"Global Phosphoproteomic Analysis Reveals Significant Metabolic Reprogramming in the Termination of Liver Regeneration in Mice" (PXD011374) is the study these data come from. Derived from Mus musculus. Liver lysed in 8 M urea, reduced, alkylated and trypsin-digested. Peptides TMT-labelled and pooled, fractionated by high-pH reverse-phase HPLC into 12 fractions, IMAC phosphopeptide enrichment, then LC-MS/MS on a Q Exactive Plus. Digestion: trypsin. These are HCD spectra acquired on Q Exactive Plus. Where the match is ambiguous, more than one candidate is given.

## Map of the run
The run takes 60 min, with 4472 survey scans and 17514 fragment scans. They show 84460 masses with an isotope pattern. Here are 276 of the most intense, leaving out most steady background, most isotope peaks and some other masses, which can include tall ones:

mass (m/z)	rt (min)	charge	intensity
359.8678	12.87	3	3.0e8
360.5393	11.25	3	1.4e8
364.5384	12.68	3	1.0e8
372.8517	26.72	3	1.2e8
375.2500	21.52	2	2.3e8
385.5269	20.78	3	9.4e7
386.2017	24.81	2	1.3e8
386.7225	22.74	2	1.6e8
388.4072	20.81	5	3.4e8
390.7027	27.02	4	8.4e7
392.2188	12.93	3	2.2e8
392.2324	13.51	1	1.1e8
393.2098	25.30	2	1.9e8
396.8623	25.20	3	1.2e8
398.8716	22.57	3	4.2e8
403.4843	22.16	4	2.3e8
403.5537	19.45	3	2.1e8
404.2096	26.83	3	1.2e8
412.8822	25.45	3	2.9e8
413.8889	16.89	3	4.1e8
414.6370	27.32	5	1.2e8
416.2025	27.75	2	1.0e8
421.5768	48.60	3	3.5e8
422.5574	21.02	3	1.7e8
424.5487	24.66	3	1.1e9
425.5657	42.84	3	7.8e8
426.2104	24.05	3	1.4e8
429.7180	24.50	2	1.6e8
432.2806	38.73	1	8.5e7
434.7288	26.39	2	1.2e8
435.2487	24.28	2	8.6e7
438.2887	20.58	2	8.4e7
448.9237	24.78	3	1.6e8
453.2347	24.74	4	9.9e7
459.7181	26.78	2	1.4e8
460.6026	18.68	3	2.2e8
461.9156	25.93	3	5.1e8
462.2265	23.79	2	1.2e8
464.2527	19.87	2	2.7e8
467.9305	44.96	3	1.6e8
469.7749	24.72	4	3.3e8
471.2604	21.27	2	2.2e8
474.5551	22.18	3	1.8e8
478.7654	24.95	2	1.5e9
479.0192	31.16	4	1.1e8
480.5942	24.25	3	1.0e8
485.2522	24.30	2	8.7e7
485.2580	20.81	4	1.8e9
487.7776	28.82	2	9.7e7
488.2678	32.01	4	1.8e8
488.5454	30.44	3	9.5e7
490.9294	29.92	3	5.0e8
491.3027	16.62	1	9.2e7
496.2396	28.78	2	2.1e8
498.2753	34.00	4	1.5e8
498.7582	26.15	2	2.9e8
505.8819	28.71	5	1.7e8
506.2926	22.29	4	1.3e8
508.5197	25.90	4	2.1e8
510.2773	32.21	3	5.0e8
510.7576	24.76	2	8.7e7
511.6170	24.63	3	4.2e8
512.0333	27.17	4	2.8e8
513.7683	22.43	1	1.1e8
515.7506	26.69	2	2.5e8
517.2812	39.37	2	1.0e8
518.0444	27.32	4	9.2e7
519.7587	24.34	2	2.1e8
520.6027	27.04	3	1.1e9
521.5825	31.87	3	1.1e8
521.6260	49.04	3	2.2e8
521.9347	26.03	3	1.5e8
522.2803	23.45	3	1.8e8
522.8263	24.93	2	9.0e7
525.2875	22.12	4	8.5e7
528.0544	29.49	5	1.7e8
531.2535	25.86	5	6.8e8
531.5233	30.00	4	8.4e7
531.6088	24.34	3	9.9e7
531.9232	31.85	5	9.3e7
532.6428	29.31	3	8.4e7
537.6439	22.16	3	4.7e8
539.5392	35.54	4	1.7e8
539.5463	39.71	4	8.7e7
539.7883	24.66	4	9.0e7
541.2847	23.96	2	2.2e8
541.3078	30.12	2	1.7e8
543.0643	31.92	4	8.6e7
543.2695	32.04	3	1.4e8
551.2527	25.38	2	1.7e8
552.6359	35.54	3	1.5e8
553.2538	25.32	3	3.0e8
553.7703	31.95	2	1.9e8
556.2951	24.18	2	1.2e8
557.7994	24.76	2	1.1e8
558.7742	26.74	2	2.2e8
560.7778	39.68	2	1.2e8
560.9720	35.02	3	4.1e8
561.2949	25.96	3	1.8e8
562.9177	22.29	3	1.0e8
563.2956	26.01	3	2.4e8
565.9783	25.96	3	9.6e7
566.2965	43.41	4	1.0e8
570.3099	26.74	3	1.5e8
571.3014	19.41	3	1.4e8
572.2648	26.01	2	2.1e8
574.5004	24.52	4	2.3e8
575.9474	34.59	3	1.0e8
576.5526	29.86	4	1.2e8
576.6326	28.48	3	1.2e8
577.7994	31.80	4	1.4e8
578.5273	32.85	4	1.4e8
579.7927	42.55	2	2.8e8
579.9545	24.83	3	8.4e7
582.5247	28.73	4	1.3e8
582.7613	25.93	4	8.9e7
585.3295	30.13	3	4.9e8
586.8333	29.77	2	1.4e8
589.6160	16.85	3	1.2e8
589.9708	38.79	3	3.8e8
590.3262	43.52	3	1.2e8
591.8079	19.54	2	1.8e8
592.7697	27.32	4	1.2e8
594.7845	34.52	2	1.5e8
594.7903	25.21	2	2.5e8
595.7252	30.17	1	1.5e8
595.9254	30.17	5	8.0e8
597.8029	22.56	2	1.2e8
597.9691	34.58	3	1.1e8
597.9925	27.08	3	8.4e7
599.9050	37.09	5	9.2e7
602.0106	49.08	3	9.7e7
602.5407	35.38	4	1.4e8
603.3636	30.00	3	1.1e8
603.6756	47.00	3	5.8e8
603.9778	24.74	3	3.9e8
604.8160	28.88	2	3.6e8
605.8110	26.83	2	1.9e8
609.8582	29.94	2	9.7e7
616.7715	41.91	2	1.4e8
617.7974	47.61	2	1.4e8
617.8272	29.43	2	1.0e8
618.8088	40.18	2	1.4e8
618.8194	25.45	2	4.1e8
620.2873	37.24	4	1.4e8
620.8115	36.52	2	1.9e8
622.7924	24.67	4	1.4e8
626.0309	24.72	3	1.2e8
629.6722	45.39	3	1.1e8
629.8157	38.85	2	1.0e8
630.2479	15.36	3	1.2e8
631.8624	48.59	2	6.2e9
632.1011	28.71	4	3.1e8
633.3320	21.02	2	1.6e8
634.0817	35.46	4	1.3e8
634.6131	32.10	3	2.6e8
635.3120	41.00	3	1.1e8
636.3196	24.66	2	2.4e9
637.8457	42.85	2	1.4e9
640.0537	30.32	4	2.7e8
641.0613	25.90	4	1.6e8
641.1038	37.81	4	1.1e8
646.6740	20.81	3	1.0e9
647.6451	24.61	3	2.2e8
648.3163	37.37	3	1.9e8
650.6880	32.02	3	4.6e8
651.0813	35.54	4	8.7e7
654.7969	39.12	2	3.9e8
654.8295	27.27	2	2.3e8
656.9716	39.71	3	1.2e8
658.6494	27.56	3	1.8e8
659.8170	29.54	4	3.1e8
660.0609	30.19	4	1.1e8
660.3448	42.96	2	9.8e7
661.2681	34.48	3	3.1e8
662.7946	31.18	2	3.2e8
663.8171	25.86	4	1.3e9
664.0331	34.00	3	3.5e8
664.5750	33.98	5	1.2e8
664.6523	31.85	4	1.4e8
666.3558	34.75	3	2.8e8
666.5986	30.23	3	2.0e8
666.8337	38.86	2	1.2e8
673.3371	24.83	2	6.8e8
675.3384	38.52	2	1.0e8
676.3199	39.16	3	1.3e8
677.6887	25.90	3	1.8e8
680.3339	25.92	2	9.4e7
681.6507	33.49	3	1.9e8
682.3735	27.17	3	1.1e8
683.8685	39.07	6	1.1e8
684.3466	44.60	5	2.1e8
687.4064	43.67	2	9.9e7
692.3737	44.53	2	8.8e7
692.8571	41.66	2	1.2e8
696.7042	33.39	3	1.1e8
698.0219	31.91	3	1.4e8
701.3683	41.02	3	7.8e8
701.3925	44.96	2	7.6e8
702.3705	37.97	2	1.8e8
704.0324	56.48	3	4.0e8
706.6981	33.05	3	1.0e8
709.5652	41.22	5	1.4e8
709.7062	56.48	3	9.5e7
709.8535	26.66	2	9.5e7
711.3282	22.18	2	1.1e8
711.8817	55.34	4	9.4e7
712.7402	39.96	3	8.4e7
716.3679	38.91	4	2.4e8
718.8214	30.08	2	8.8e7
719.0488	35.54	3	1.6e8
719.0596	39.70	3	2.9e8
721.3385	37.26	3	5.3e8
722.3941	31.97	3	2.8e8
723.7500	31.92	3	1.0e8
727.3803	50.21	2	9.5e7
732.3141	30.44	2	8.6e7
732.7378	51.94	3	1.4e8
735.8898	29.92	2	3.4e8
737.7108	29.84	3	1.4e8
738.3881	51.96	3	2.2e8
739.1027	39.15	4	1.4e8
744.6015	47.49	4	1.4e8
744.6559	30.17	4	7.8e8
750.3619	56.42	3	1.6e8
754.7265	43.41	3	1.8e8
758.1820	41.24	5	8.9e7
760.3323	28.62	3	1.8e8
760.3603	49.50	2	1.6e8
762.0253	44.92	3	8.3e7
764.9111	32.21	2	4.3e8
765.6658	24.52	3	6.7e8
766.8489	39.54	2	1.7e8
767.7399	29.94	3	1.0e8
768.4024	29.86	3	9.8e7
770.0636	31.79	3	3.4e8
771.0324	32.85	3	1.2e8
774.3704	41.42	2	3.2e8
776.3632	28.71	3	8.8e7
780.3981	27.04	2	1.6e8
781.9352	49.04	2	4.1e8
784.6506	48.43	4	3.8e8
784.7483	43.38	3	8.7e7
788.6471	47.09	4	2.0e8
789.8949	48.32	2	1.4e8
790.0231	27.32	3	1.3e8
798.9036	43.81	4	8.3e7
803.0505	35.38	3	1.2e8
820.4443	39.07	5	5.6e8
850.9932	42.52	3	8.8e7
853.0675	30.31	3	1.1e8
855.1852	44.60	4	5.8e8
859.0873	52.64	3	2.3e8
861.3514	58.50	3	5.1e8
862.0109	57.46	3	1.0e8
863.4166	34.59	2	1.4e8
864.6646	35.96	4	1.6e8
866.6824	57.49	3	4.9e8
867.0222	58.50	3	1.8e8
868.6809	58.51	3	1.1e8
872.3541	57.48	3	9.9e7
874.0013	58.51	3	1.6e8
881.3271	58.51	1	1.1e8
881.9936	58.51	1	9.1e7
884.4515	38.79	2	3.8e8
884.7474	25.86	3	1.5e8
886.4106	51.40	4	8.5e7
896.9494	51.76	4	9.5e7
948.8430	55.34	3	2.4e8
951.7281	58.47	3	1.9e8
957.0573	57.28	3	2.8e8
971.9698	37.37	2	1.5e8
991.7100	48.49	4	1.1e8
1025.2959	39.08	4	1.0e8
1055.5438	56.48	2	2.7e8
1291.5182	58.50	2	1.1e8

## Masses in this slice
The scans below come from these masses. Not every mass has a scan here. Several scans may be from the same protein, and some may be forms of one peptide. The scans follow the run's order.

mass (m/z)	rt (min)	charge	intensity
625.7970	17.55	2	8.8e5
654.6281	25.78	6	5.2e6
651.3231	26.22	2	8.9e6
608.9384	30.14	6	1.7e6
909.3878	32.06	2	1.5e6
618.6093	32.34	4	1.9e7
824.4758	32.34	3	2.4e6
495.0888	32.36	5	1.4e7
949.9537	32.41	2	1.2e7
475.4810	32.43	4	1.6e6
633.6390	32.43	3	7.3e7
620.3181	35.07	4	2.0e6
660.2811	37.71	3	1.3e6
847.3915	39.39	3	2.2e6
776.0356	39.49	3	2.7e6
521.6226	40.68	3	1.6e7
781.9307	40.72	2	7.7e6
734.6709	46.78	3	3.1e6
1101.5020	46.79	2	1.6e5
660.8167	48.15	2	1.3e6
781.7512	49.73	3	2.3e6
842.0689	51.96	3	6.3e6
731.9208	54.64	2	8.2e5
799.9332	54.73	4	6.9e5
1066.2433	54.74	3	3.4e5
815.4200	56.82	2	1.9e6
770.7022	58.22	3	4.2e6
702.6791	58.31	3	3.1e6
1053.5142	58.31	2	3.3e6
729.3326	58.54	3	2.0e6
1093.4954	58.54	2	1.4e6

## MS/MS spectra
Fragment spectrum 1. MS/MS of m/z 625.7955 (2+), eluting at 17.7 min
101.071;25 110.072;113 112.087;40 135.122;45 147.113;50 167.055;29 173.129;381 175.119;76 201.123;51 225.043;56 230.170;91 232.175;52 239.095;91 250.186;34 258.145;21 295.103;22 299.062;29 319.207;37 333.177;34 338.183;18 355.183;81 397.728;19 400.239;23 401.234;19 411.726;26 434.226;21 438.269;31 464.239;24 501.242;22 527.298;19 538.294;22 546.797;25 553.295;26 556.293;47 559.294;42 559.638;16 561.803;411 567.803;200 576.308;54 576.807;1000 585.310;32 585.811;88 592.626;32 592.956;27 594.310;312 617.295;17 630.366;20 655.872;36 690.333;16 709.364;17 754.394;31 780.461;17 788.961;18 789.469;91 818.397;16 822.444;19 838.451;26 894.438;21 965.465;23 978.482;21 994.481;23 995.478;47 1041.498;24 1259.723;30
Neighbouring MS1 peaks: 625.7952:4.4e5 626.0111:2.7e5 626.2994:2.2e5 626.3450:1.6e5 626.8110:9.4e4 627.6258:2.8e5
Interpretation: [TMT6plex]-GNHGNISS[Phospho]R (low, 55%) / [TMT6plex]-GNHGNIS[Phospho]SR (low, 40%)
The fragments leave the site open.
Protein: 3-ketoacyl-CoA thiolase B, peroxisomal (Acaa1b, Q8VCH0)
Fragments explained for the leading candidate: precursor-H3PO4^2+ at 576.807 | imm. H at 110.072 | tag ion at 230.170 | b5^2+ at 355.183 | y1 at 175.119 | imm. R-NH3 at 112.087 | b6^2+ at 411.726 | b3 at 538.294 | b6 at 822.444 | b2 at 401.234 | b5 at 709.364

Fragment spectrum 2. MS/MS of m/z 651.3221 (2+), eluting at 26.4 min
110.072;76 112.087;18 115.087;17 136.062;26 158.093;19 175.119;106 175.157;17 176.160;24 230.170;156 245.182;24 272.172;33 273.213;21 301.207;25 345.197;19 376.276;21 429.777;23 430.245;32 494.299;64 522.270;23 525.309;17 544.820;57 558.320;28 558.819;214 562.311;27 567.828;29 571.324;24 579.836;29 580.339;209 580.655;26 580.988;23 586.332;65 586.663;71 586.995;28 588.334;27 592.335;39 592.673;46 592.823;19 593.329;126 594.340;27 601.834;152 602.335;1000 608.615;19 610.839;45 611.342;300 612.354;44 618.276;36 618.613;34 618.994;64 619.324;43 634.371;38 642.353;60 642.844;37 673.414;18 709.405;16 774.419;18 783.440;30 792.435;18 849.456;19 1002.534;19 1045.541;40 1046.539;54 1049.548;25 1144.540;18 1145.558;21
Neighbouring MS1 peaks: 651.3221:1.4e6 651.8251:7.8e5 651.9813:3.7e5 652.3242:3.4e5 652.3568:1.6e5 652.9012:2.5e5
Interpretation: no confident match

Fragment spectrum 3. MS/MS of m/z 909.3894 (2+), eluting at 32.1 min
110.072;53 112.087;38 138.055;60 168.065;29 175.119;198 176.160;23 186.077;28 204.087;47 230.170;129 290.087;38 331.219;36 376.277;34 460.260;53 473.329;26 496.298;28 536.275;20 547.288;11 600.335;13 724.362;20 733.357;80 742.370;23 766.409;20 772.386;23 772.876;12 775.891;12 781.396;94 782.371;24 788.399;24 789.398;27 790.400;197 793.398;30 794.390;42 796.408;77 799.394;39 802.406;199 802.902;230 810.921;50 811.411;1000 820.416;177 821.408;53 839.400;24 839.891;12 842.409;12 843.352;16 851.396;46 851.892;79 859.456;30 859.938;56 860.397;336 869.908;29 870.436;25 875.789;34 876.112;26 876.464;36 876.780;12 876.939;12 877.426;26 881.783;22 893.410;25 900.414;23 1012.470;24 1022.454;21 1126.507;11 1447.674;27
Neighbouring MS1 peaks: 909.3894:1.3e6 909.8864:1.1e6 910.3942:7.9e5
Interpretation: [TMT6plex]-TESGYGS[Phospho]ESS[Phospho]LRR (very low, 35%) / [TMT6plex]-TESGYGS[Phospho]ES[Phospho]SLRR (very low, 35%) / [TMT6plex]-TESGYGSES[Phospho]S[Phospho]LRR (very low, 20%)
The fragments leave the site open.
Protein: Ceramide transfer protein (Cert1, Q9EQG9)
Fragments explained for the leading candidate: precursor-H3PO4^2+ at 860.397 | y1 at 175.119 | tag ion at 230.170 | b2 at 460.260 | imm. R-NH3 at 112.087 | b1 at 331.219 | b7-H3PO4 at 893.410 | b8-H3PO4 at 1022.454 | b3 at 547.288

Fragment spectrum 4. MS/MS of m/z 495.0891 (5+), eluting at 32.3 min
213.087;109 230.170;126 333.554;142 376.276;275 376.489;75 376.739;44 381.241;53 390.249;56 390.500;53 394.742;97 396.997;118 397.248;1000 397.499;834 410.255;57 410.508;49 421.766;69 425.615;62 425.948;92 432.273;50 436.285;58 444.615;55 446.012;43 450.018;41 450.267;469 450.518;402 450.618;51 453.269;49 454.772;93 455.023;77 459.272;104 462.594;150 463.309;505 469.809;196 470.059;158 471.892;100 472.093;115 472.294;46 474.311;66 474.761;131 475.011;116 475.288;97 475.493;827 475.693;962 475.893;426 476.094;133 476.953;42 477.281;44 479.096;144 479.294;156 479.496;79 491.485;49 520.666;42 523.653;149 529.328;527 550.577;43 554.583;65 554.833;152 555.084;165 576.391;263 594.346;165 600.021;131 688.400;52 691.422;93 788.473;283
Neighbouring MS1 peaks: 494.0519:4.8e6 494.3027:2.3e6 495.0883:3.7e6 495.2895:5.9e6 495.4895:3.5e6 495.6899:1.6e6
Interpretation: [TMT6plex]-K[TMT6plex]GPTRPPRPGT[Phospho]PDLSK[TMT6plex] (moderate, 75%) / [TMT6plex]-K[TMT6plex]GPT[Phospho]RPPRPGTPDLSK[TMT6plex] (very low, 15%)
The fragments leave the site open.
Protein: WD repeat-containing protein 7 (Wdr7, Q920I9)
Fragments explained for the leading candidate: precursor-H3PO4^5+ M+1 at 475.693 | precursor-H3PO4^5+ at 475.493 | y2 at 463.309 | precursor-H3PO4^5+ M+2 at 475.893 | y5 at 788.473 | y1 at 376.276 | y3 at 576.391 | b12^3+ at 594.346 | b5^3+ at 333.554 | precursor-H3PO4^5+ M+3 at 476.094 | tag ion at 230.170 | y5^2+ at 394.742 | y4 at 691.422 | y11-H3PO4^2+ at 688.400 | precursor-H2O^5+ at 491.485

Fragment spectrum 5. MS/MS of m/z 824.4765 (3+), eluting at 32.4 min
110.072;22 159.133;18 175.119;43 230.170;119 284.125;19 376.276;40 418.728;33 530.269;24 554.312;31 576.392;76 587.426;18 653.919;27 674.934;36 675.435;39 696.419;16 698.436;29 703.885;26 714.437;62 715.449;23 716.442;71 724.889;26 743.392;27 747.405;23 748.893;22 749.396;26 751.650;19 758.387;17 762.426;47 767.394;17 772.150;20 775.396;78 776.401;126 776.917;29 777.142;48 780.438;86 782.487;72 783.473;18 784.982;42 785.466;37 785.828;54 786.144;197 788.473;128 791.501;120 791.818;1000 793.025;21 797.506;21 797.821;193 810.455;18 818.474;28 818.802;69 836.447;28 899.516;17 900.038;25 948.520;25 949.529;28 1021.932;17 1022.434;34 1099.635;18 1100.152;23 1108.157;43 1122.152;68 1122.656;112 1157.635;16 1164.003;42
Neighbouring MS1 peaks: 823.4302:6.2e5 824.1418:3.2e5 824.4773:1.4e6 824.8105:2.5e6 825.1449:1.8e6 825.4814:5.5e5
Interpretation: [TMT6plex]-K[TMT6plex]GPTRPPRPGT[Phospho]PDLSK[TMT6plex] (high, 90%)
Protein: WD repeat-containing protein 7 (Wdr7, Q920I9)
Peaks accounted for: precursor-H3PO4^3+ at 791.818 | y5 at 788.473 | tag ion at 230.170 | y3 at 576.392 | precursor-NH3^3+ at 818.802 | y1 at 376.276 | b8^2+ M+1 at 675.435 | b8^2+ at 674.934 | precursor-H2O^3+ at 818.474 | b13^2+ at 948.520 | b1 at 587.426

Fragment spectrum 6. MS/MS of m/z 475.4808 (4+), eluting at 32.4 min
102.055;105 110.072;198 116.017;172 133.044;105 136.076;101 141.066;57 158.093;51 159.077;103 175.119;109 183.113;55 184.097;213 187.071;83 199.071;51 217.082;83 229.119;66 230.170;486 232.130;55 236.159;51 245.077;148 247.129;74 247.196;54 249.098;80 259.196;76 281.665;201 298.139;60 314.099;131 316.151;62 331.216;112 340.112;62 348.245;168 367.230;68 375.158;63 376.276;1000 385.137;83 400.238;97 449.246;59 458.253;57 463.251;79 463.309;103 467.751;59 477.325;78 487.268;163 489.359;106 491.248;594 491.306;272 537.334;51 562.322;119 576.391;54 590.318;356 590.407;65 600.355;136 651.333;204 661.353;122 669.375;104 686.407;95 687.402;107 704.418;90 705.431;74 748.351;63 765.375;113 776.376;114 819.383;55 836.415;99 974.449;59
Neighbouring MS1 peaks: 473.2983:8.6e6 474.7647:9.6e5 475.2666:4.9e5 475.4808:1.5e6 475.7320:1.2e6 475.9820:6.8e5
Interpretation: [TMT6plex]-TC[Carbamidomethyl]VADESAANC[Carbamidomethyl]DK[TMT6plex] (very high, 99%)
Protein: Albumin (Alb, P07724)
Peaks accounted for: y1 at 376.276 | b2 at 491.248 | tag ion at 230.170 | b3 at 590.318 | y2 at 491.306 | y3 at 651.333 | internal DE at 245.077 | b4 at 661.353 | a3 at 562.322 | b5 at 776.376 | y4 at 765.375 | b1 at 331.216 | imm. E at 102.055 | imm. C(cam) at 133.044 | internal SA at 159.077 | y5 at 836.415 | internal AD at 187.071 | internal ES at 217.082 | a2 at 463.251 | y4-NH3 at 748.351 | b7-H2O at 974.449 | internal SA-H2O at 141.066 | y5-NH3 at 819.383 | internal ES-H2O at 199.071

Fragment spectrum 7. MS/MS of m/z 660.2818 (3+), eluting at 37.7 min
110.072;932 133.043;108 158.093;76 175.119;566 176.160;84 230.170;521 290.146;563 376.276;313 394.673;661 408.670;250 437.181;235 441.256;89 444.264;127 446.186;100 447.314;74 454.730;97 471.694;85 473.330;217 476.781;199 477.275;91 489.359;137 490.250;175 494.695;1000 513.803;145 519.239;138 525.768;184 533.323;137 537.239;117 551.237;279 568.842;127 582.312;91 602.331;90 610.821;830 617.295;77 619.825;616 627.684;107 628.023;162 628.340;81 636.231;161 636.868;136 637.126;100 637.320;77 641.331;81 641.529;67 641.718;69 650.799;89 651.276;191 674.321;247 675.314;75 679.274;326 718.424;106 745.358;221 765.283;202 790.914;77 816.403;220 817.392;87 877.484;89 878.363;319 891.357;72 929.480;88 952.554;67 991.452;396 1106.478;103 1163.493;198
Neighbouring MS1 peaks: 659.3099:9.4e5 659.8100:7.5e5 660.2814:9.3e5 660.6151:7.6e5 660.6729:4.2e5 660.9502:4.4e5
Interpretation: [TMT6plex]-EC[Carbamidomethyl]C[Carbamidomethyl]HGDLLEC[Carbamidomethyl]ADDR (very high, 99%)
Protein: Albumin (Alb, P07724)
Peaks accounted for: b6^2+ at 494.695 | imm. H at 110.072 | y1 at 175.119 | y2 at 290.146 | tag ion at 230.170 | y8 at 991.452 | b3 at 679.274 | y7 at 878.363 | b7^2+ at 551.237 | b4^2+ at 408.670 | b5^2+ at 437.181 | y6 at 765.283 | y10 at 1163.493 | a3 at 651.276 | b2 at 519.239 | imm. C(cam) at 133.043 | y9 at 1106.478 | y1-NH3 at 158.093

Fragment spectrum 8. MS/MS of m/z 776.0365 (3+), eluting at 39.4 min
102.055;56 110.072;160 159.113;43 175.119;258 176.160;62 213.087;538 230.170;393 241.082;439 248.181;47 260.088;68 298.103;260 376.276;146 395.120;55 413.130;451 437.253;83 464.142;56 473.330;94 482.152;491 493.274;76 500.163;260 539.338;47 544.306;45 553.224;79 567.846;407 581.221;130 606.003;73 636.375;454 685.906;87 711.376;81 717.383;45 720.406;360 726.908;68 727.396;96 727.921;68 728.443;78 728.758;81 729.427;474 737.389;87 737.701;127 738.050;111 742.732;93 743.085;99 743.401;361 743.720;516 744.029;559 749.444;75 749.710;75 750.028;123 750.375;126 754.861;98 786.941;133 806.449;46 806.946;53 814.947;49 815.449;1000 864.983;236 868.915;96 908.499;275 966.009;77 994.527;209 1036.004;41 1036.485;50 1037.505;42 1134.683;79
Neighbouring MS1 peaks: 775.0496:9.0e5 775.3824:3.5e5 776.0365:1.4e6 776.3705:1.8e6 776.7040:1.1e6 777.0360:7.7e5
Interpretation: [Acetyl]-S[Phospho]EGDSVGDSVHGK[TMT6plex]PSVVYR (very high, 99%)
Protein: Protein RER1 (Rer1, Q9CQU3)
Peaks accounted for: y13^2+ at 815.449 | y11^2+ at 729.427 | y9^2+ at 636.375 | b4-H3PO4 at 413.130 | b2-H3PO4 at 241.082 | y8^2+ at 567.846 | tag ion at 230.170 | y6 at 720.406 | y15^2+ at 908.499 | b5-H3PO4 at 500.163 | b3-H3PO4 at 298.103 | y1 at 175.119 | y14^2+ at 864.983 | y17^2+ at 994.527 | imm. H at 110.072 | y12^2+ at 786.941 | b13-H3PO4^2+ at 754.861 | y10^2+ at 685.906 | y3 at 437.253 | y8 at 1134.683 | y16^2+ at 966.009 | internal GDS at 260.088 | imm. E at 102.055 | y13-NH3^2+ at 806.946 | y7^2+ at 539.338 | y13-H2O^2+ at 806.449

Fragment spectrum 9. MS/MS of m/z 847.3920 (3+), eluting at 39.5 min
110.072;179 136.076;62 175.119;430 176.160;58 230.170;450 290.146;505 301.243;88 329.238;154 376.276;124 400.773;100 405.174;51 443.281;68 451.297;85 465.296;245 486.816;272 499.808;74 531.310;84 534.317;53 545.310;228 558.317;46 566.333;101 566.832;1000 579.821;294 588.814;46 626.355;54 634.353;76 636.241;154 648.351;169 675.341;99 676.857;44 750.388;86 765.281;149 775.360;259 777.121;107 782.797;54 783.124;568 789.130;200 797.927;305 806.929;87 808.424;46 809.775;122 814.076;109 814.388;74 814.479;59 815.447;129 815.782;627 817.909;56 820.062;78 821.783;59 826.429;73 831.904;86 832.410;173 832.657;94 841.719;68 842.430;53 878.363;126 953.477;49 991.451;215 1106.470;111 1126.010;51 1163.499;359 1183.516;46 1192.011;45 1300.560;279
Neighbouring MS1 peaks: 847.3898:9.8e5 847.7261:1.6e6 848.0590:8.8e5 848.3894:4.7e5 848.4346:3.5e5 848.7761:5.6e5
Compared with scan 7, the neutral mass is about 561.33 Da heavier. The peaks in common include that scan's y1, y2, y6, y7, y8, y9 and y10. Moved by the same mass, divided by the ion's charge: scan 7's b6^2+ to 775.360 (b9^2+ here), b7^2+ to 831.904 (b10^2+ here).
Interpretation: [TMT6plex]-VNK[TMT6plex]EC[Carbamidomethyl]C[Trioxidation]HGDLLEC[Carbamidomethyl]ADDR (high, 90%)
Protein: Albumin (Alb, P07724)
Peaks accounted for: y2 at 290.146 | tag ion at 230.170 | y1 at 175.119 | y10 at 1163.499 | y11 at 1300.560 | b9^2+ at 775.360 | b4^2+ at 465.296 | b5^2+ at 545.310 | y8 at 991.451 | imm. H at 110.072 | y5 at 636.241 | b1 at 329.238 | y6 at 765.281 | y7 at 878.363 | y9 at 1106.470 | b3^2+ at 400.773 | a1 at 301.243 | b10^2+ at 831.904 | b2 at 443.281 | precursor-NH3^3+ at 841.719 | b15^2+ at 1126.010 | y3 at 405.174 | b16^2+ at 1183.516

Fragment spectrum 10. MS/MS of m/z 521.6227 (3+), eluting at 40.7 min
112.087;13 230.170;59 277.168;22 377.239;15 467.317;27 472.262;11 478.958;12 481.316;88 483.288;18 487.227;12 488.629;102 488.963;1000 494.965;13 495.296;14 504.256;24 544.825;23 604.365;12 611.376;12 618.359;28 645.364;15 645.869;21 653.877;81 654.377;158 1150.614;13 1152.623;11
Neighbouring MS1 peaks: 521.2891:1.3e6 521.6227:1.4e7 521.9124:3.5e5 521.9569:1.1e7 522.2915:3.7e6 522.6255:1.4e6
Interpretation: [TMT6plex]-FVQK[TMT6plex]PYS[Phospho]R (very high, 99%)
Protein: Ceramide transfer protein (Cert1, Q9EQG9)
Peaks accounted for: precursor-H3PO4^3+ at 488.963 | b4^2+ at 481.316 | tag ion at 230.170 | y4-H3PO4 at 504.256 | y7-H3PO4^2+ at 544.825 | b1 at 377.239 | y6-H3PO4^2+ at 495.296 | imm. R-NH3 at 112.087 | b3 at 604.365 | b6^2+ at 611.376

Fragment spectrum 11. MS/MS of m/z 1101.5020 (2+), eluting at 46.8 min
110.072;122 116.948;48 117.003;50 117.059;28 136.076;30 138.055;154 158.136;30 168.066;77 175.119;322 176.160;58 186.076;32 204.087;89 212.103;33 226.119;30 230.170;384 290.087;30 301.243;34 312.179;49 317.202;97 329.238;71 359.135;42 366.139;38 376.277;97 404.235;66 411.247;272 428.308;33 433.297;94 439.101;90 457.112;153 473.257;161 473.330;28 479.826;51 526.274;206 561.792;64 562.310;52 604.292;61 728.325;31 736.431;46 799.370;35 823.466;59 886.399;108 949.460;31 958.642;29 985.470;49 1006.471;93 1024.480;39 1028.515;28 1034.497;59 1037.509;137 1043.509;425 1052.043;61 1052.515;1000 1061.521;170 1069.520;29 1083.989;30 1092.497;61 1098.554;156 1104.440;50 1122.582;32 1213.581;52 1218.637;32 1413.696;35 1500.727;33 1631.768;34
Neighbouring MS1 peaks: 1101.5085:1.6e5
Interpretation: [TMT6plex]-SSS[Phospho]MSSIDLVSASDDVHR (high, 95%)
Protein: Ceramide transfer protein (Cert1, Q9EQG9)
Peaks accounted for: precursor-H3PO4^2+ at 1052.515 | tag ion at 230.170 | y1 at 175.119 | y3 at 411.247 | y4 at 526.274 | b3-H3PO4 at 473.257 | y10 at 1098.554 | imm. H at 110.072 | y8 at 886.399 | b1 at 317.202 | b8-H3PO4 at 1006.471 | b2 at 404.235 | precursor-H2O^2+ at 1092.497 | b4-H3PO4 at 604.292 | y11 at 1213.581 | b8 at 1104.440 | y9 at 985.470 | y2 at 312.179 | y7 at 799.370 | y13 at 1413.696 | y15 at 1631.768 | y14 at 1500.727 | y6 at 728.325

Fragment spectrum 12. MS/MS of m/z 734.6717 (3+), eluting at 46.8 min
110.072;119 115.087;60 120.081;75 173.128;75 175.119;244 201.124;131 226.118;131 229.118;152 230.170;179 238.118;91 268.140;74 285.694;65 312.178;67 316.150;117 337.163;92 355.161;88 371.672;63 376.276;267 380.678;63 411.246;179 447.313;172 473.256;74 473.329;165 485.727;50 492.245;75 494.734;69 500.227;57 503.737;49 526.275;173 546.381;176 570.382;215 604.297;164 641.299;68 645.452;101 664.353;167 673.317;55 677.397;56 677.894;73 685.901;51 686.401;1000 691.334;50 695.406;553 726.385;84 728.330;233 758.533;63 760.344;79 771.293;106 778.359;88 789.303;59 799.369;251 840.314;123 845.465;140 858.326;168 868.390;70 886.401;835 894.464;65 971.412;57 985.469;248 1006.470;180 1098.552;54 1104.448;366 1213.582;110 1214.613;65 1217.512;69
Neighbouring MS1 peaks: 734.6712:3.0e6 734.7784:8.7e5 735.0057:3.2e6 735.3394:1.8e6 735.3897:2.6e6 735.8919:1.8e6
Interpretation: [TMT6plex]-S[Phospho]SSMSSIDLVSASDDVHR (low, 45%) / [TMT6plex]-SS[Phospho]SMSSIDLVSASDDVHR (very low, 25%) / [TMT6plex]-SSS[Phospho]MSSIDLVSASDDVHR (very low, 25%)
The fragments leave the site open.
Protein: Ceramide transfer protein (Cert1, Q9EQG9)
Fragments explained for the leading candidate: y8 at 886.401 | b8 at 1104.448 | y7 at 799.369 | y9 at 985.469 | y1 at 175.119 | y6 at 728.330 | b8-H3PO4 at 1006.470 | tag ion at 230.170 | y3 at 411.246 | y4 at 526.275 | b6-H2O at 858.326 | b4-H3PO4 at 604.297 | internal ID at 229.118 | internal SI at 201.124 | imm. H at 110.072 | internal SID at 316.150 | y11 at 1213.582 | b5-H2O at 771.293 | b6-H3PO4 at 778.359 | internal SI-CO at 173.128 | b3-H3PO4 at 473.256 | y8-H2O at 868.390 | y5 at 641.299 | y2 at 312.178 | b5 at 789.303 | b7-H2O at 971.412 | y10 at 1098.552 | b5-H3PO4 at 691.334

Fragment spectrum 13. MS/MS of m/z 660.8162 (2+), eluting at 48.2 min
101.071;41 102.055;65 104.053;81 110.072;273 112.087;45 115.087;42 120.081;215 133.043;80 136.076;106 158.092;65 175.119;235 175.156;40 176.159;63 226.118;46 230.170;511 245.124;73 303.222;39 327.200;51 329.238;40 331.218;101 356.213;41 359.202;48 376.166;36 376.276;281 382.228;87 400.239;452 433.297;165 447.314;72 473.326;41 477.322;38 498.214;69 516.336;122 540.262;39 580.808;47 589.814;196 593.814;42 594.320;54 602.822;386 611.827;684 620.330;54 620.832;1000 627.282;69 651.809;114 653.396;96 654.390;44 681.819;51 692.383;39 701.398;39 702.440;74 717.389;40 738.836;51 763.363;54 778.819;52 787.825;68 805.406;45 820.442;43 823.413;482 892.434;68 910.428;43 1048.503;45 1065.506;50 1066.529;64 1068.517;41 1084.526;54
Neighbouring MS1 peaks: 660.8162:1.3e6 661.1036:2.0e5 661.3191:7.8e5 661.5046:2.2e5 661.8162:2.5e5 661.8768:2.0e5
Interpretation: [TMT6plex]-TS[Phospho]PVSFMSR (very high, 99%)
Protein: Spectrin beta chain, erythrocytic (Sptb, P15508)
Peaks accounted for: precursor-H3PO4^2+ at 611.827 | tag ion at 230.170 | y7 at 823.413 | b2-H3PO4 at 400.239 | y1 at 175.119 | imm. F at 120.081 | precursor-H2O^2+ at 651.809 | b1 at 331.218 | imm. M at 104.053 | y2-NH3 at 245.124 | y5 at 627.282 | b2 at 498.214 | y8-H3PO4 at 892.434 | y1-NH3 at 158.092 | b5-H2O at 763.363 | imm. R-NH3 at 112.087 | y7-H2O at 805.406 | b6-H2O at 910.428 | a1 at 303.222 | y4 at 540.262 | y3-NH3 at 376.166

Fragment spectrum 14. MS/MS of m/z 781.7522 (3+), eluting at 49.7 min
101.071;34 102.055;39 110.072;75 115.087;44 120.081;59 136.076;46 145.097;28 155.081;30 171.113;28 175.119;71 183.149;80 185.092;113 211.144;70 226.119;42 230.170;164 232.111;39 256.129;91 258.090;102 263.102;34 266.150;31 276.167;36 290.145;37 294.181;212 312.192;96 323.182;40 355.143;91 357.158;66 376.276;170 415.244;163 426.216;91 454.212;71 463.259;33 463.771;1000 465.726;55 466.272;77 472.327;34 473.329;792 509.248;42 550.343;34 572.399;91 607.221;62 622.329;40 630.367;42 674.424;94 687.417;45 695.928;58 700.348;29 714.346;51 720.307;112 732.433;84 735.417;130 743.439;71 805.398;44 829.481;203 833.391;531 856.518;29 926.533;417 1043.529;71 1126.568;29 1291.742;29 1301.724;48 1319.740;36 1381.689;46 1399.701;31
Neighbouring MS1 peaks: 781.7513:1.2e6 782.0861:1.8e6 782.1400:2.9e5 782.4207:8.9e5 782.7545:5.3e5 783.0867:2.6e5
Interpretation: unassigned

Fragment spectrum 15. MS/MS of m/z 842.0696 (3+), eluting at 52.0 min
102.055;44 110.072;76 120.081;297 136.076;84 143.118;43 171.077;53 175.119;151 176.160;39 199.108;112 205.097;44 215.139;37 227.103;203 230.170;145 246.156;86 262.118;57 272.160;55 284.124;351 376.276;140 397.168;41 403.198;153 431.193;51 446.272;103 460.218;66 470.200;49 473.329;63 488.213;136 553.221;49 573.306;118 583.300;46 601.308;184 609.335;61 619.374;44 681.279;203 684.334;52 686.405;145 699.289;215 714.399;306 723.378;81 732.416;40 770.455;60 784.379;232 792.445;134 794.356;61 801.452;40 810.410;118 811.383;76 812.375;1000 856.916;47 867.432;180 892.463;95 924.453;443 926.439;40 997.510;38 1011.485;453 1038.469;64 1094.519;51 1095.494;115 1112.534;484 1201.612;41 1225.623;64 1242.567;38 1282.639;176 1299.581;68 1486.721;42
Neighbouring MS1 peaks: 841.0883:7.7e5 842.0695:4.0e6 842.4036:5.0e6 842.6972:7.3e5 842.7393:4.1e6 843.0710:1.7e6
Interpretation: [TMT6plex]-S[Phospho]SSQIPEGFGLTSGGSNYSLAR (moderate, 75%) / [TMT6plex]-SS[Phospho]SQIPEGFGLTSGGSNYSLAR (very low, 20%)
The fragments leave the site open.
Protein: WD repeat-containing protein 7 (Wdr7, Q920I9)
Fragments explained for the leading candidate: b5 at 812.375 | y11 at 1112.534 | y10 at 1011.485 | y9 at 924.453 | internal PEG at 284.124 | b5-H3PO4 at 714.399 | imm. F at 120.081 | a5 at 784.379 | b4 at 699.289 | internal PE at 227.103 | b4-H2O at 681.279 | b4-H3PO4 at 601.308 | y8 at 867.432 | y13 at 1282.639 | y1 at 175.119 | tag ion at 230.170 | internal PEGFG at 488.213 | y7 at 810.410 | b8 at 1095.494 | internal PE-CO at 199.108 | y4 at 446.272 | y2 at 246.156 | imm. Y at 136.076 | y6 at 723.378 | b10 at 1299.581 | b7 at 1038.469 | y12 at 1225.623 | y5 at 609.335 | internal GFG at 262.118 | internal GLT at 272.160 | y11-H2O at 1094.519 | internal PEGF at 431.193 | b3-H2O at 553.221 | y17^2+ at 856.916 | imm. E at 102.055 | internal GF at 205.097 | y15 at 1486.721 | b10-H3PO4 at 1201.612 | b1 at 397.168 | b8-H3PO4 at 997.510 | b9 at 1242.567 | internal LT at 215.139

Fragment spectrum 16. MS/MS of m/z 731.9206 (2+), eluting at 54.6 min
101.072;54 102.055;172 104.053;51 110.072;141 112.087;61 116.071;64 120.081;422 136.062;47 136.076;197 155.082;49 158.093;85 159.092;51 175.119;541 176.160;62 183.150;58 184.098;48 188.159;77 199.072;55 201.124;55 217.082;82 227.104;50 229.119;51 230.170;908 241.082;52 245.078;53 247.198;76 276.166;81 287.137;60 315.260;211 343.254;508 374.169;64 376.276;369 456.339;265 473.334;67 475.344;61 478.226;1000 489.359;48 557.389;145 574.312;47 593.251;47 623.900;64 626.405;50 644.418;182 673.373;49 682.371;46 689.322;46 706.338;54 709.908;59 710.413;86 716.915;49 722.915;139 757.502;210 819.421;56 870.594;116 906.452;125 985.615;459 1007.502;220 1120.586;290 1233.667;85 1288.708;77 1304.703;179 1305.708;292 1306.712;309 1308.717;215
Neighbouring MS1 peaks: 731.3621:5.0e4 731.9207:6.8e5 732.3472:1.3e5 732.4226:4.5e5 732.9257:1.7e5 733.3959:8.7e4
Interpretation: [TMT6plex]-LLTSILDSSER (very high, 99%)
Protein: Kynureninase (Kynu, Q9CXF0)
Peaks accounted for: y4 at 478.226 | tag ion at 230.170 | y1 at 175.119 | b1 at 343.254 | b7 at 985.615 | y10 at 1120.586 | b2 at 456.339 | y9 at 1007.502 | a1 at 315.260 | b5 at 757.502 | b4 at 644.418 | imm. E at 102.055 | b3 at 557.389 | precursor-H2O^2+ at 722.915 | y8 at 906.452 | b6 at 870.594 | y1-NH3 at 158.093 | internal SE at 217.082 | y3-NH3 at 374.169 | imm. R-NH3 at 112.087 | y2-NH3 at 287.137 | y7 at 819.421 | internal SI at 201.124 | internal SE-H2O at 199.072 | y6 at 706.338 | internal LD at 229.119 | b4-H2O at 626.405 | y5 at 593.251

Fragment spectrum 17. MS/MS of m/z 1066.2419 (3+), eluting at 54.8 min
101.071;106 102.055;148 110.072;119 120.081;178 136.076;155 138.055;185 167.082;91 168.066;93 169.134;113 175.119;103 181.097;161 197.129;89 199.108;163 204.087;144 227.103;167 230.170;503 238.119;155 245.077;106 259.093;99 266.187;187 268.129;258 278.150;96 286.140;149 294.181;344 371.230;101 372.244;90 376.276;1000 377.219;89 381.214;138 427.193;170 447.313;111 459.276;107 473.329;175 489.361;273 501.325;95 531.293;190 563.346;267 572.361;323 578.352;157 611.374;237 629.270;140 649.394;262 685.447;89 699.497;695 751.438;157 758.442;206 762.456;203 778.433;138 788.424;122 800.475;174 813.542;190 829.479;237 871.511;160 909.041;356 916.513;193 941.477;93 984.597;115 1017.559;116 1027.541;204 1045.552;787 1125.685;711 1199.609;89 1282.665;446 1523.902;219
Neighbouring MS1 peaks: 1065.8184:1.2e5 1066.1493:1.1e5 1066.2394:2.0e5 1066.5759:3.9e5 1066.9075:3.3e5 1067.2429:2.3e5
Interpretation: [TMT6plex]-TQLWASEPGT[Phospho]PPVPTSLPSQNPILK[TMT6plex] (very high, 99%)
Protein: Serrate RNA effector molecule homolog (Srrt, Q99MR6)
Peaks accounted for: y1 at 376.276 | b7 at 1045.552 | y8 at 1125.685 | y4 at 699.497 | tag ion at 230.170 | b10-H3PO4 at 1282.665 | y15^2+ at 909.041 | internal PPV at 294.181 | b3 at 572.361 | y2 at 489.361 | y8^2+ at 563.346 | internal PTS-H2O at 268.129 | b5 at 829.479 | y9-NH3^2+ at 611.374 | y12 at 1523.902 | b4 at 758.442 | b7-H2O at 1027.541 | y12^2+ at 762.456 | b6 at 916.513 | y5 at 813.542 | internal PSQN at 427.193 | internal EP at 227.103 | internal PT at 199.108 | internal PT-H2O at 181.097 | internal PTS at 286.140 | imm. E at 102.055 | internal PGT[Phospho]PPV at 629.270 | a7 at 1017.559 | internal PV-CO at 169.134 | b2 at 459.276 | imm. Q at 101.071 | internal PV at 197.129

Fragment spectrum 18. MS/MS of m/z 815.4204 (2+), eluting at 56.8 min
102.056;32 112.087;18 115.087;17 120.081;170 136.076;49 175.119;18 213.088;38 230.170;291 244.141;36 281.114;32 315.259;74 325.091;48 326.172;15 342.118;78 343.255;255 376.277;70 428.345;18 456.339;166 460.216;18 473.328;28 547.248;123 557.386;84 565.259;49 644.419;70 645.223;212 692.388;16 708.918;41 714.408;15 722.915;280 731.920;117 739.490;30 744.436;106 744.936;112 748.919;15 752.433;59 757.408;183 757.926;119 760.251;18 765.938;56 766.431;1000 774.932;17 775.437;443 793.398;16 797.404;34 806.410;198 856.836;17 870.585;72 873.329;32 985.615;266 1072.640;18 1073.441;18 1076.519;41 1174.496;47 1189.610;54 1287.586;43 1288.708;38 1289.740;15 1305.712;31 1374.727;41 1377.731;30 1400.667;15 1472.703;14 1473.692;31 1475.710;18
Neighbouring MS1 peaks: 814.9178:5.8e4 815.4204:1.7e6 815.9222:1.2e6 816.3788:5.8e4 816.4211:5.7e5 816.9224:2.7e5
Compared with scan 16, the neutral mass is about 167.00 Da heavier. Recurring here: that scan's b1, b2, b3, b4, b6 and b7. Shifted by that mass: scan 16's y1 to 342.118 (y2 here), y4 to 645.223 (y5 here), y5 to 760.251 (y6 here), y6 to 873.329 (y7 here), y8 to 1073.441 (y9 here).
Interpretation: [TMT6plex]-LLTSILDSSERS[Phospho] (very high, 99%)
Protein: Kynureninase (Kynu, Q9CXF0)
Peaks accounted for: precursor-H3PO4^2+ at 766.431 | tag ion at 230.170 | b11^2+ at 722.915 | b7 at 985.615 | b1 at 343.255 | y5 at 645.223 | precursor-H2O^2+ at 806.410 | b2 at 456.339 | y5-H3PO4 at 547.248 | b3 at 557.386 | y2 at 342.118 | a1 at 315.259 | b6 at 870.585 | b4 at 644.419 | y11-H3PO4 at 1189.610 | y2-NH3 at 325.091 | y10 at 1174.496 | y11 at 1287.586 | y10-H3PO4 at 1076.519 | b10 at 1288.708 | y2-H3PO4 at 244.141 | imm. E at 102.056 | y7 at 873.329 | b5-H2O at 739.490 | y9 at 1073.441 | y4-H3PO4 at 460.216 | y6 at 760.251 | imm. R-NH3 at 112.087 | a2 at 428.345 | b8 at 1072.640 | b11-NH3^2+ at 714.408

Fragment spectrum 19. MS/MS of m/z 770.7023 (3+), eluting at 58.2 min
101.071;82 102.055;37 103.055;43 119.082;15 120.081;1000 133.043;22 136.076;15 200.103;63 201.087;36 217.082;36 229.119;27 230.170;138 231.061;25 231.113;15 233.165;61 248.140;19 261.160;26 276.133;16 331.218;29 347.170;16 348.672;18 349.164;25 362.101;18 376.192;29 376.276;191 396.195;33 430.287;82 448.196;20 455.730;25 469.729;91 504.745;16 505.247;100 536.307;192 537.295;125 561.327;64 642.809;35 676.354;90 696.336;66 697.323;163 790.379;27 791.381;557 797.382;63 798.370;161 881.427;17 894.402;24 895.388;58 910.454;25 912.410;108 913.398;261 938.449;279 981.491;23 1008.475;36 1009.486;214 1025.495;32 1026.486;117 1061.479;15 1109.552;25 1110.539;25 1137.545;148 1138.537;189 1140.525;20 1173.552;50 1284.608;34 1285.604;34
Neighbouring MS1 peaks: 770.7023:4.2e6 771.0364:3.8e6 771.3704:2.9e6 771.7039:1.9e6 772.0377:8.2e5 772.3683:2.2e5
Interpretation: [TMT6plex]-TVMDDFAQFLDTC[Carbamidomethyl]C[Carbamidomethyl]K[TMT6plex] picked at isotope +1 (moderate, 80%)
Protein: Albumin (Alb, P07724), if the peptide is right
Peaks accounted for: imm. F at 120.081 | b5 at 791.381 | b6 at 938.449 | b7 at 1009.486 | y2 at 536.307 | y1 at 376.276 | b8 at 1137.545 | tag ion at 230.170 | y5 at 912.410 | b4 at 676.354 | imm. Q at 101.071 | b2 at 430.287 | y3 at 696.336 | b3 at 561.327 | internal AQ at 200.103 | y4 at 797.382 | internal FL-CO at 233.165 | y5-NH3 at 895.388 | internal DT at 217.082 | y6-NH3 at 1008.475 | b9 M+1 at 1285.604 | b9 at 1284.608 | y6 at 1025.495 | b1 at 331.218 | internal LD at 229.119 | internal FL at 261.160 | a8 at 1109.552 | a6 at 910.454 | internal DD at 231.061 | y5-H2O at 894.402 | a7 at 981.491 | imm. C(cam) at 133.043 | y5-NH3^2+ at 448.196 | internal QF-CO at 248.140 | y3^2+ at 348.672 | internal MDD at 362.101 | internal FAQ at 347.170 | internal QF at 276.133

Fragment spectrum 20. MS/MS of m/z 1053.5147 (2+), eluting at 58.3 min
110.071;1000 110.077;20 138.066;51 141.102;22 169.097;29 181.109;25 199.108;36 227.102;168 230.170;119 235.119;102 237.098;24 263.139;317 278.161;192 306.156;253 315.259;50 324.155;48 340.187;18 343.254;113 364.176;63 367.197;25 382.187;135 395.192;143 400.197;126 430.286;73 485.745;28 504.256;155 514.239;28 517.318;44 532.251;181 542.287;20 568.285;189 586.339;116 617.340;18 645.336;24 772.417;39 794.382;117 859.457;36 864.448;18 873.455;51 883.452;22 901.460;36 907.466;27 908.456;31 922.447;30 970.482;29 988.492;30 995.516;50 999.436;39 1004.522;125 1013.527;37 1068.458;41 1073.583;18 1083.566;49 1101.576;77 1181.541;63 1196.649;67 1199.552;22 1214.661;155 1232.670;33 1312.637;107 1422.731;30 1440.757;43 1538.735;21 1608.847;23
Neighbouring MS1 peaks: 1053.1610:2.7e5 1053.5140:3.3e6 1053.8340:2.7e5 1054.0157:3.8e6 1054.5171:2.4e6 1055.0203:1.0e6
Interpretation: [TMT6plex]-LSSS[Phospho]WESLLPEPAHPF (high, 95%)
Protein: Spectrin beta chain, erythrocytic (Sptb, P15508)
Peaks accounted for: imm. H at 110.071 | y2 at 263.139 | internal PAH at 306.156 | y5 at 568.285 | internal PEPAH at 532.251 | internal PE at 227.102 | b9-H3PO4 at 1214.661 | internal PEPA at 395.192 | y3-H2O at 382.187 | y3 at 400.197 | precursor-H3PO4^2+ at 1004.522 | tag ion at 230.170 | y7 at 794.382 | b4-H3PO4 at 586.339 | b1 at 343.254 | b9 at 1312.637 | internal HP at 235.119 | b8-H3PO4 at 1101.576 | b2 at 430.286 | b8-H2O at 1181.541 | b14-H3PO4^2+ at 873.455 | a1 at 315.259 | internal PEP at 324.155 | b3 at 517.318 | b11-H3PO4 at 1440.757 | b7-H2O at 1068.458 | b6 at 999.436 | b5-H3PO4 at 772.417 | b6-H3PO4 at 901.460 | internal PE-CO at 199.108 | b14^2+ at 922.447 | b7-H3PO4 at 988.492 | internal PA at 169.097 | y8 at 907.466 | b13-H3PO4 at 1608.847 | internal PA-CO at 141.102 | b8 at 1199.552 | b11 at 1538.735 | internal LPE at 340.187

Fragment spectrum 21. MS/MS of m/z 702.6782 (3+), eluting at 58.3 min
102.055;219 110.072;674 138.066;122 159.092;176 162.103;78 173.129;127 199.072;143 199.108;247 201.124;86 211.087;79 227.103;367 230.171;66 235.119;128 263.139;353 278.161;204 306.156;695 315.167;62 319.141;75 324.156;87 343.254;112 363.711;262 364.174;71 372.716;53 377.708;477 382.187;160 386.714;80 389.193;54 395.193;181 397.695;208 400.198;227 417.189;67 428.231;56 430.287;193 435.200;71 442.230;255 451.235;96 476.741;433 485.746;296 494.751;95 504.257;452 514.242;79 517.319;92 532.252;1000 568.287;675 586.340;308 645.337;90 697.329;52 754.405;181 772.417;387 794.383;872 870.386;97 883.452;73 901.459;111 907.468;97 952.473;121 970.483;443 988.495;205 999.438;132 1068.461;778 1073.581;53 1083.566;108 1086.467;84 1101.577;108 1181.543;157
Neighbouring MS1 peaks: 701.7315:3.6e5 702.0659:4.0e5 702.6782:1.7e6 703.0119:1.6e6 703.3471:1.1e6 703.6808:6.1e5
Same neutral mass as scan 20, at another charge and at about the same time. Recurring here: scan 20's b2, b3, b6, y2, y3, y5, y7 and y8.
Interpretation: [TMT6plex]-LSSS[Phospho]WESLLPEPAHPF (high, 90%) / [TMT6plex]-LSS[Phospho]SWESLLPEPAHPF (very low, 10%)
The fragments leave the site open.
Protein: Spectrin beta chain, erythrocytic (Sptb, P15508)
Fragments explained for the leading candidate: internal PEPAH at 532.252 | y7 at 794.383 | b7-H2O at 1068.461 | internal PAH at 306.156 | y5 at 568.287 | imm. H at 110.072 | b5-H3PO4 at 772.417 | internal PE at 227.103 | y2 at 263.139 | b4-H3PO4 at 586.340 | internal PE-CO at 199.108 | y3 at 400.198 | imm. E at 102.055 | y7^2+ at 397.695 | b7-H3PO4 at 988.495 | b2 at 430.287 | internal PEPA at 395.193 | imm. W at 159.092 | y3-H2O at 382.187 | b8-H2O at 1181.543 | b6 at 999.438 | internal HP at 235.119 | internal SL-CO at 173.129 | b1 at 343.254 | b6-H3PO4 at 901.459 | b8-H3PO4 at 1101.577 | y8 at 907.468 | b3 at 517.319 | internal PEP at 324.156 | internal SL at 201.124 | b7 at 1086.467 | internal EPAH at 435.200 | tag ion at 230.171 | y6 at 697.329

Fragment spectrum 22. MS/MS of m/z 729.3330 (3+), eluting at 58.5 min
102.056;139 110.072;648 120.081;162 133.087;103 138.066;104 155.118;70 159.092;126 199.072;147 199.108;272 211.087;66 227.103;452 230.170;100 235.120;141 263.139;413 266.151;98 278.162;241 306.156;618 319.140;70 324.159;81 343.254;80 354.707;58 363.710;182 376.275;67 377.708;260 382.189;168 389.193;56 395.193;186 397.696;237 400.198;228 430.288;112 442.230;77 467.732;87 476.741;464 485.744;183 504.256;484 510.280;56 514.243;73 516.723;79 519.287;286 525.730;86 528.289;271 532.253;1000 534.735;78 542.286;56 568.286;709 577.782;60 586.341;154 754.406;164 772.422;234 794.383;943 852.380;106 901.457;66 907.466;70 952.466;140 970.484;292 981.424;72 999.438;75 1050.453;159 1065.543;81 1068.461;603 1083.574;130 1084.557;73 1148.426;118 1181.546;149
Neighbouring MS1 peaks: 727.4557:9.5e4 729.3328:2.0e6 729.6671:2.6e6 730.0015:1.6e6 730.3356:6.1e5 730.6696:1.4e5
Relative to scan 20, the neutral mass is about 79.96 Da heavier. Shared peaks include that scan's b1, b2, b6, y2, y3, y5, y7 and y8.
Interpretation: [TMT6plex]-LSS[Phospho]SWES[Phospho]LLPEPAHPF (moderate, 75%) / [TMT6plex]-LSSS[Phospho]WES[Phospho]LLPEPAHPF (very low, 20%)
The fragments leave the site open.
Protein: Spectrin beta chain, erythrocytic (Sptb, P15508)
Fragments explained for the leading candidate: internal PEPAH at 532.253 | y7 at 794.383 | y5 at 568.286 | imm. H at 110.072 | internal PAH at 306.156 | b7-H3PO4 at 1068.461 | y2 at 263.139 | y7^2+ at 397.696 | b5-H3PO4 at 772.422 | y3 at 400.198 | internal PEPA at 395.193 | y3-H2O at 382.189 | imm. F at 120.081 | b4-H3PO4 at 586.341 | b8-H3PO4 at 1181.546 | imm. E at 102.056 | imm. W at 159.092 | b7-H2O at 1148.426 | b2 at 430.288 | b5-H2O at 852.380 | tag ion at 230.170 | b1 at 343.254 | b6 at 999.438 | b6-H2O at 981.424 | y8 at 907.466 | b6-H3PO4 at 901.457

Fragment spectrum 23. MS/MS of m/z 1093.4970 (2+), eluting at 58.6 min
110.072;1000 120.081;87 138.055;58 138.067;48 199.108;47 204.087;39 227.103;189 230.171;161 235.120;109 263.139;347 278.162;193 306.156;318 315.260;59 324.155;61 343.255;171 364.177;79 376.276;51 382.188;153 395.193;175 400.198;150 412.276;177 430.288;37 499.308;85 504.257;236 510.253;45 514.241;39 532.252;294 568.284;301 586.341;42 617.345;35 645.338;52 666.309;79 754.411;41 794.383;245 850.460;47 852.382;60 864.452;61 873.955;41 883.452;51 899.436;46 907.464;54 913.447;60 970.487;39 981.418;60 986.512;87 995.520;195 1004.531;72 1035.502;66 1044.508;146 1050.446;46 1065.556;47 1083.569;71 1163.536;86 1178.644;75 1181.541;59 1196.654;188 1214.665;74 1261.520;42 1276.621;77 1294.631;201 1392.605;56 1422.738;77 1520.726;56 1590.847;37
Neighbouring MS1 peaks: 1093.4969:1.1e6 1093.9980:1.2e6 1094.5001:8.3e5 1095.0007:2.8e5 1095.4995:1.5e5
Against scan 20, this peptide measures about 79.96 Da heavier. Shared peaks include that scan's b1, y2, y3, y5, y7 and y8. Shifted by that mass: that scan's b2 to 510.253, b9 to 1392.605.
Interpretation: [TMT6plex]-LS[Phospho]SS[Phospho]WESLLPEPAHPF (moderate, 70%) / [TMT6plex]-LSS[Phospho]S[Phospho]WESLLPEPAHPF (very low, 20%) / [TMT6plex]-LS[Phospho]SSWES[Phospho]LLPEPAHPF (very low, 5%)
The fragments leave the site open.
Protein: Spectrin beta chain, erythrocytic (Sptb, P15508)
Fragments explained for the leading candidate: imm. H at 110.072 | y2 at 263.139 | internal PAH at 306.156 | y5 at 568.284 | internal PEPAH at 532.252 | y7 at 794.383 | b9-H3PO4 at 1294.631 | internal PE at 227.103 | b2-H3PO4 at 412.276 | internal PEPA at 395.193 | b1 at 343.255 | tag ion at 230.171 | y3-H2O at 382.188 | y3 at 400.198 | precursor-H3PO4^2+ at 1044.508 | internal HP at 235.120 | imm. F at 120.081 | b3-H3PO4 at 499.308 | b4-H3PO4 at 666.309 | internal PEP at 324.155 | b5-H3PO4 at 852.382 | b14-H3PO4^2+ at 913.447 | a1 at 315.260 | b8-H3PO4 at 1181.541 | b11-H3PO4 at 1520.726 | b9 at 1392.605 | y8 at 907.464 | internal PE-CO at 199.108 | b2 at 510.253 | b8-H2O at 1261.520

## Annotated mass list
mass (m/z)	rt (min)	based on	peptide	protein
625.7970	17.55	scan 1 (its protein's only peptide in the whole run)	[TMT6plex]-GNHGNISS[Phospho]R (site uncertain)	Acaa1b (rests on one peptide)
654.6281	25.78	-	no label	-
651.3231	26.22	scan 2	no label	-
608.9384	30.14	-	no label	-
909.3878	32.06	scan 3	[TMT6plex]-TESGYGS[Phospho]ESS[Phospho]LRR (site uncertain)	Cert1
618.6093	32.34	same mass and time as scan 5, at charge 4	[TMT6plex]-K[TMT6plex]GPTRPPRPGT[Phospho]PDLSK[TMT6plex]	Wdr7
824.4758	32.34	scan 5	[TMT6plex]-K[TMT6plex]GPTRPPRPGT[Phospho]PDLSK[TMT6plex]	Wdr7
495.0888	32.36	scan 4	[TMT6plex]-K[TMT6plex]GPTRPPRPGT[Phospho]PDLSK[TMT6plex] (site uncertain)	Wdr7
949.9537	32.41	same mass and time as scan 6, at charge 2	[TMT6plex]-TC[Carbamidomethyl]VADESAANC[Carbamidomethyl]DK[TMT6plex]	Alb
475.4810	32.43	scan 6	[TMT6plex]-TC[Carbamidomethyl]VADESAANC[Carbamidomethyl]DK[TMT6plex]	Alb
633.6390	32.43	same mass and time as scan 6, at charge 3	[TMT6plex]-TC[Carbamidomethyl]VADESAANC[Carbamidomethyl]DK[TMT6plex]	Alb
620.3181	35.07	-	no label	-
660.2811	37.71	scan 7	[TMT6plex]-EC[Carbamidomethyl]C[Carbamidomethyl]HGDLLEC[Carbamidomethyl]ADDR	Alb
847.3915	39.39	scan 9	[TMT6plex]-VNK[TMT6plex]EC[Carbamidomethyl]C[Trioxidation]HGDLLEC[Carbamidomethyl]ADDR	Alb
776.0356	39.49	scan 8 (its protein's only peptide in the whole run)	[Acetyl]-S[Phospho]EGDSVGDSVHGK[TMT6plex]PSVVYR	Rer1 (rests on one peptide)
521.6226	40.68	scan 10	[TMT6plex]-FVQK[TMT6plex]PYS[Phospho]R	Cert1
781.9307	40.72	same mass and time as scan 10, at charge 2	[TMT6plex]-FVQK[TMT6plex]PYS[Phospho]R	Cert1
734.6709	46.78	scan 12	[TMT6plex]-S[Phospho]SSMSSIDLVSASDDVHR (site uncertain)	Cert1
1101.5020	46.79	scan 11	[TMT6plex]-SSS[Phospho]MSSIDLVSASDDVHR	Cert1
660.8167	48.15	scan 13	[TMT6plex]-TS[Phospho]PVSFMSR	Sptb
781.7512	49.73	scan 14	no label	-
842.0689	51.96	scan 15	[TMT6plex]-S[Phospho]SSQIPEGFGLTSGGSNYSLAR (site uncertain)	Wdr7
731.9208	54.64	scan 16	[TMT6plex]-LLTSILDSSER	Kynu
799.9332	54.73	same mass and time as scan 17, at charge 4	[TMT6plex]-TQLWASEPGT[Phospho]PPVPTSLPSQNPILK[TMT6plex]	Srrt
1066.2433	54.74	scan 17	[TMT6plex]-TQLWASEPGT[Phospho]PPVPTSLPSQNPILK[TMT6plex]	Srrt
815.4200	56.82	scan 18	[TMT6plex]-LLTSILDSSERS[Phospho]	Kynu
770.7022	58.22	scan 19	[TMT6plex]-TVMDDFAQFLDTC[Carbamidomethyl]C[Carbamidomethyl]K[TMT6plex] picked at isotope +1 (uncertain)	Alb, if the peptide is right
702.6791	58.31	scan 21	[TMT6plex]-LSSS[Phospho]WESLLPEPAHPF (site uncertain)	Sptb
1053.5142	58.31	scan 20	[TMT6plex]-LSSS[Phospho]WESLLPEPAHPF	Sptb
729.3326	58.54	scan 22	[TMT6plex]-LSS[Phospho]SWES[Phospho]LLPEPAHPF (site uncertain)	Sptb
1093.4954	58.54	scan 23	[TMT6plex]-LS[Phospho]SS[Phospho]WESLLPEPAHPF (site uncertain)	Sptb

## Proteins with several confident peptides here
- Scans 3, 10, 11 and 12: 3 peptides of Ceramide transfer protein (Cert1, Q9EQG9). These scans cover residues 117-129 and 367-392 of its 624 residues.
- Scans 4, 5 and 15: 2 peptides of WD repeat-containing protein 7 (Wdr7, Q920I9). These scans cover residues 916-931 and 1151-1172 of its 1489 residues.
- Scans 6, 7 and 9: 3 peptides of Albumin (Alb, P07724). These scans cover residues 76-88 and 265-281 of its 608 residues. Scan 19 may belong here too.
- Scans 13, 20, 21, 22 and 23: 2 peptides of Spectrin beta chain, erythrocytic (Sptb, P15508). These scans cover residues 2104-2128 of its 2128 residues.
- Scans 16 and 18: 2 peptides of Kynureninase (Kynu, Q9CXF0). These scans cover residues 453-464 of its 464 residues.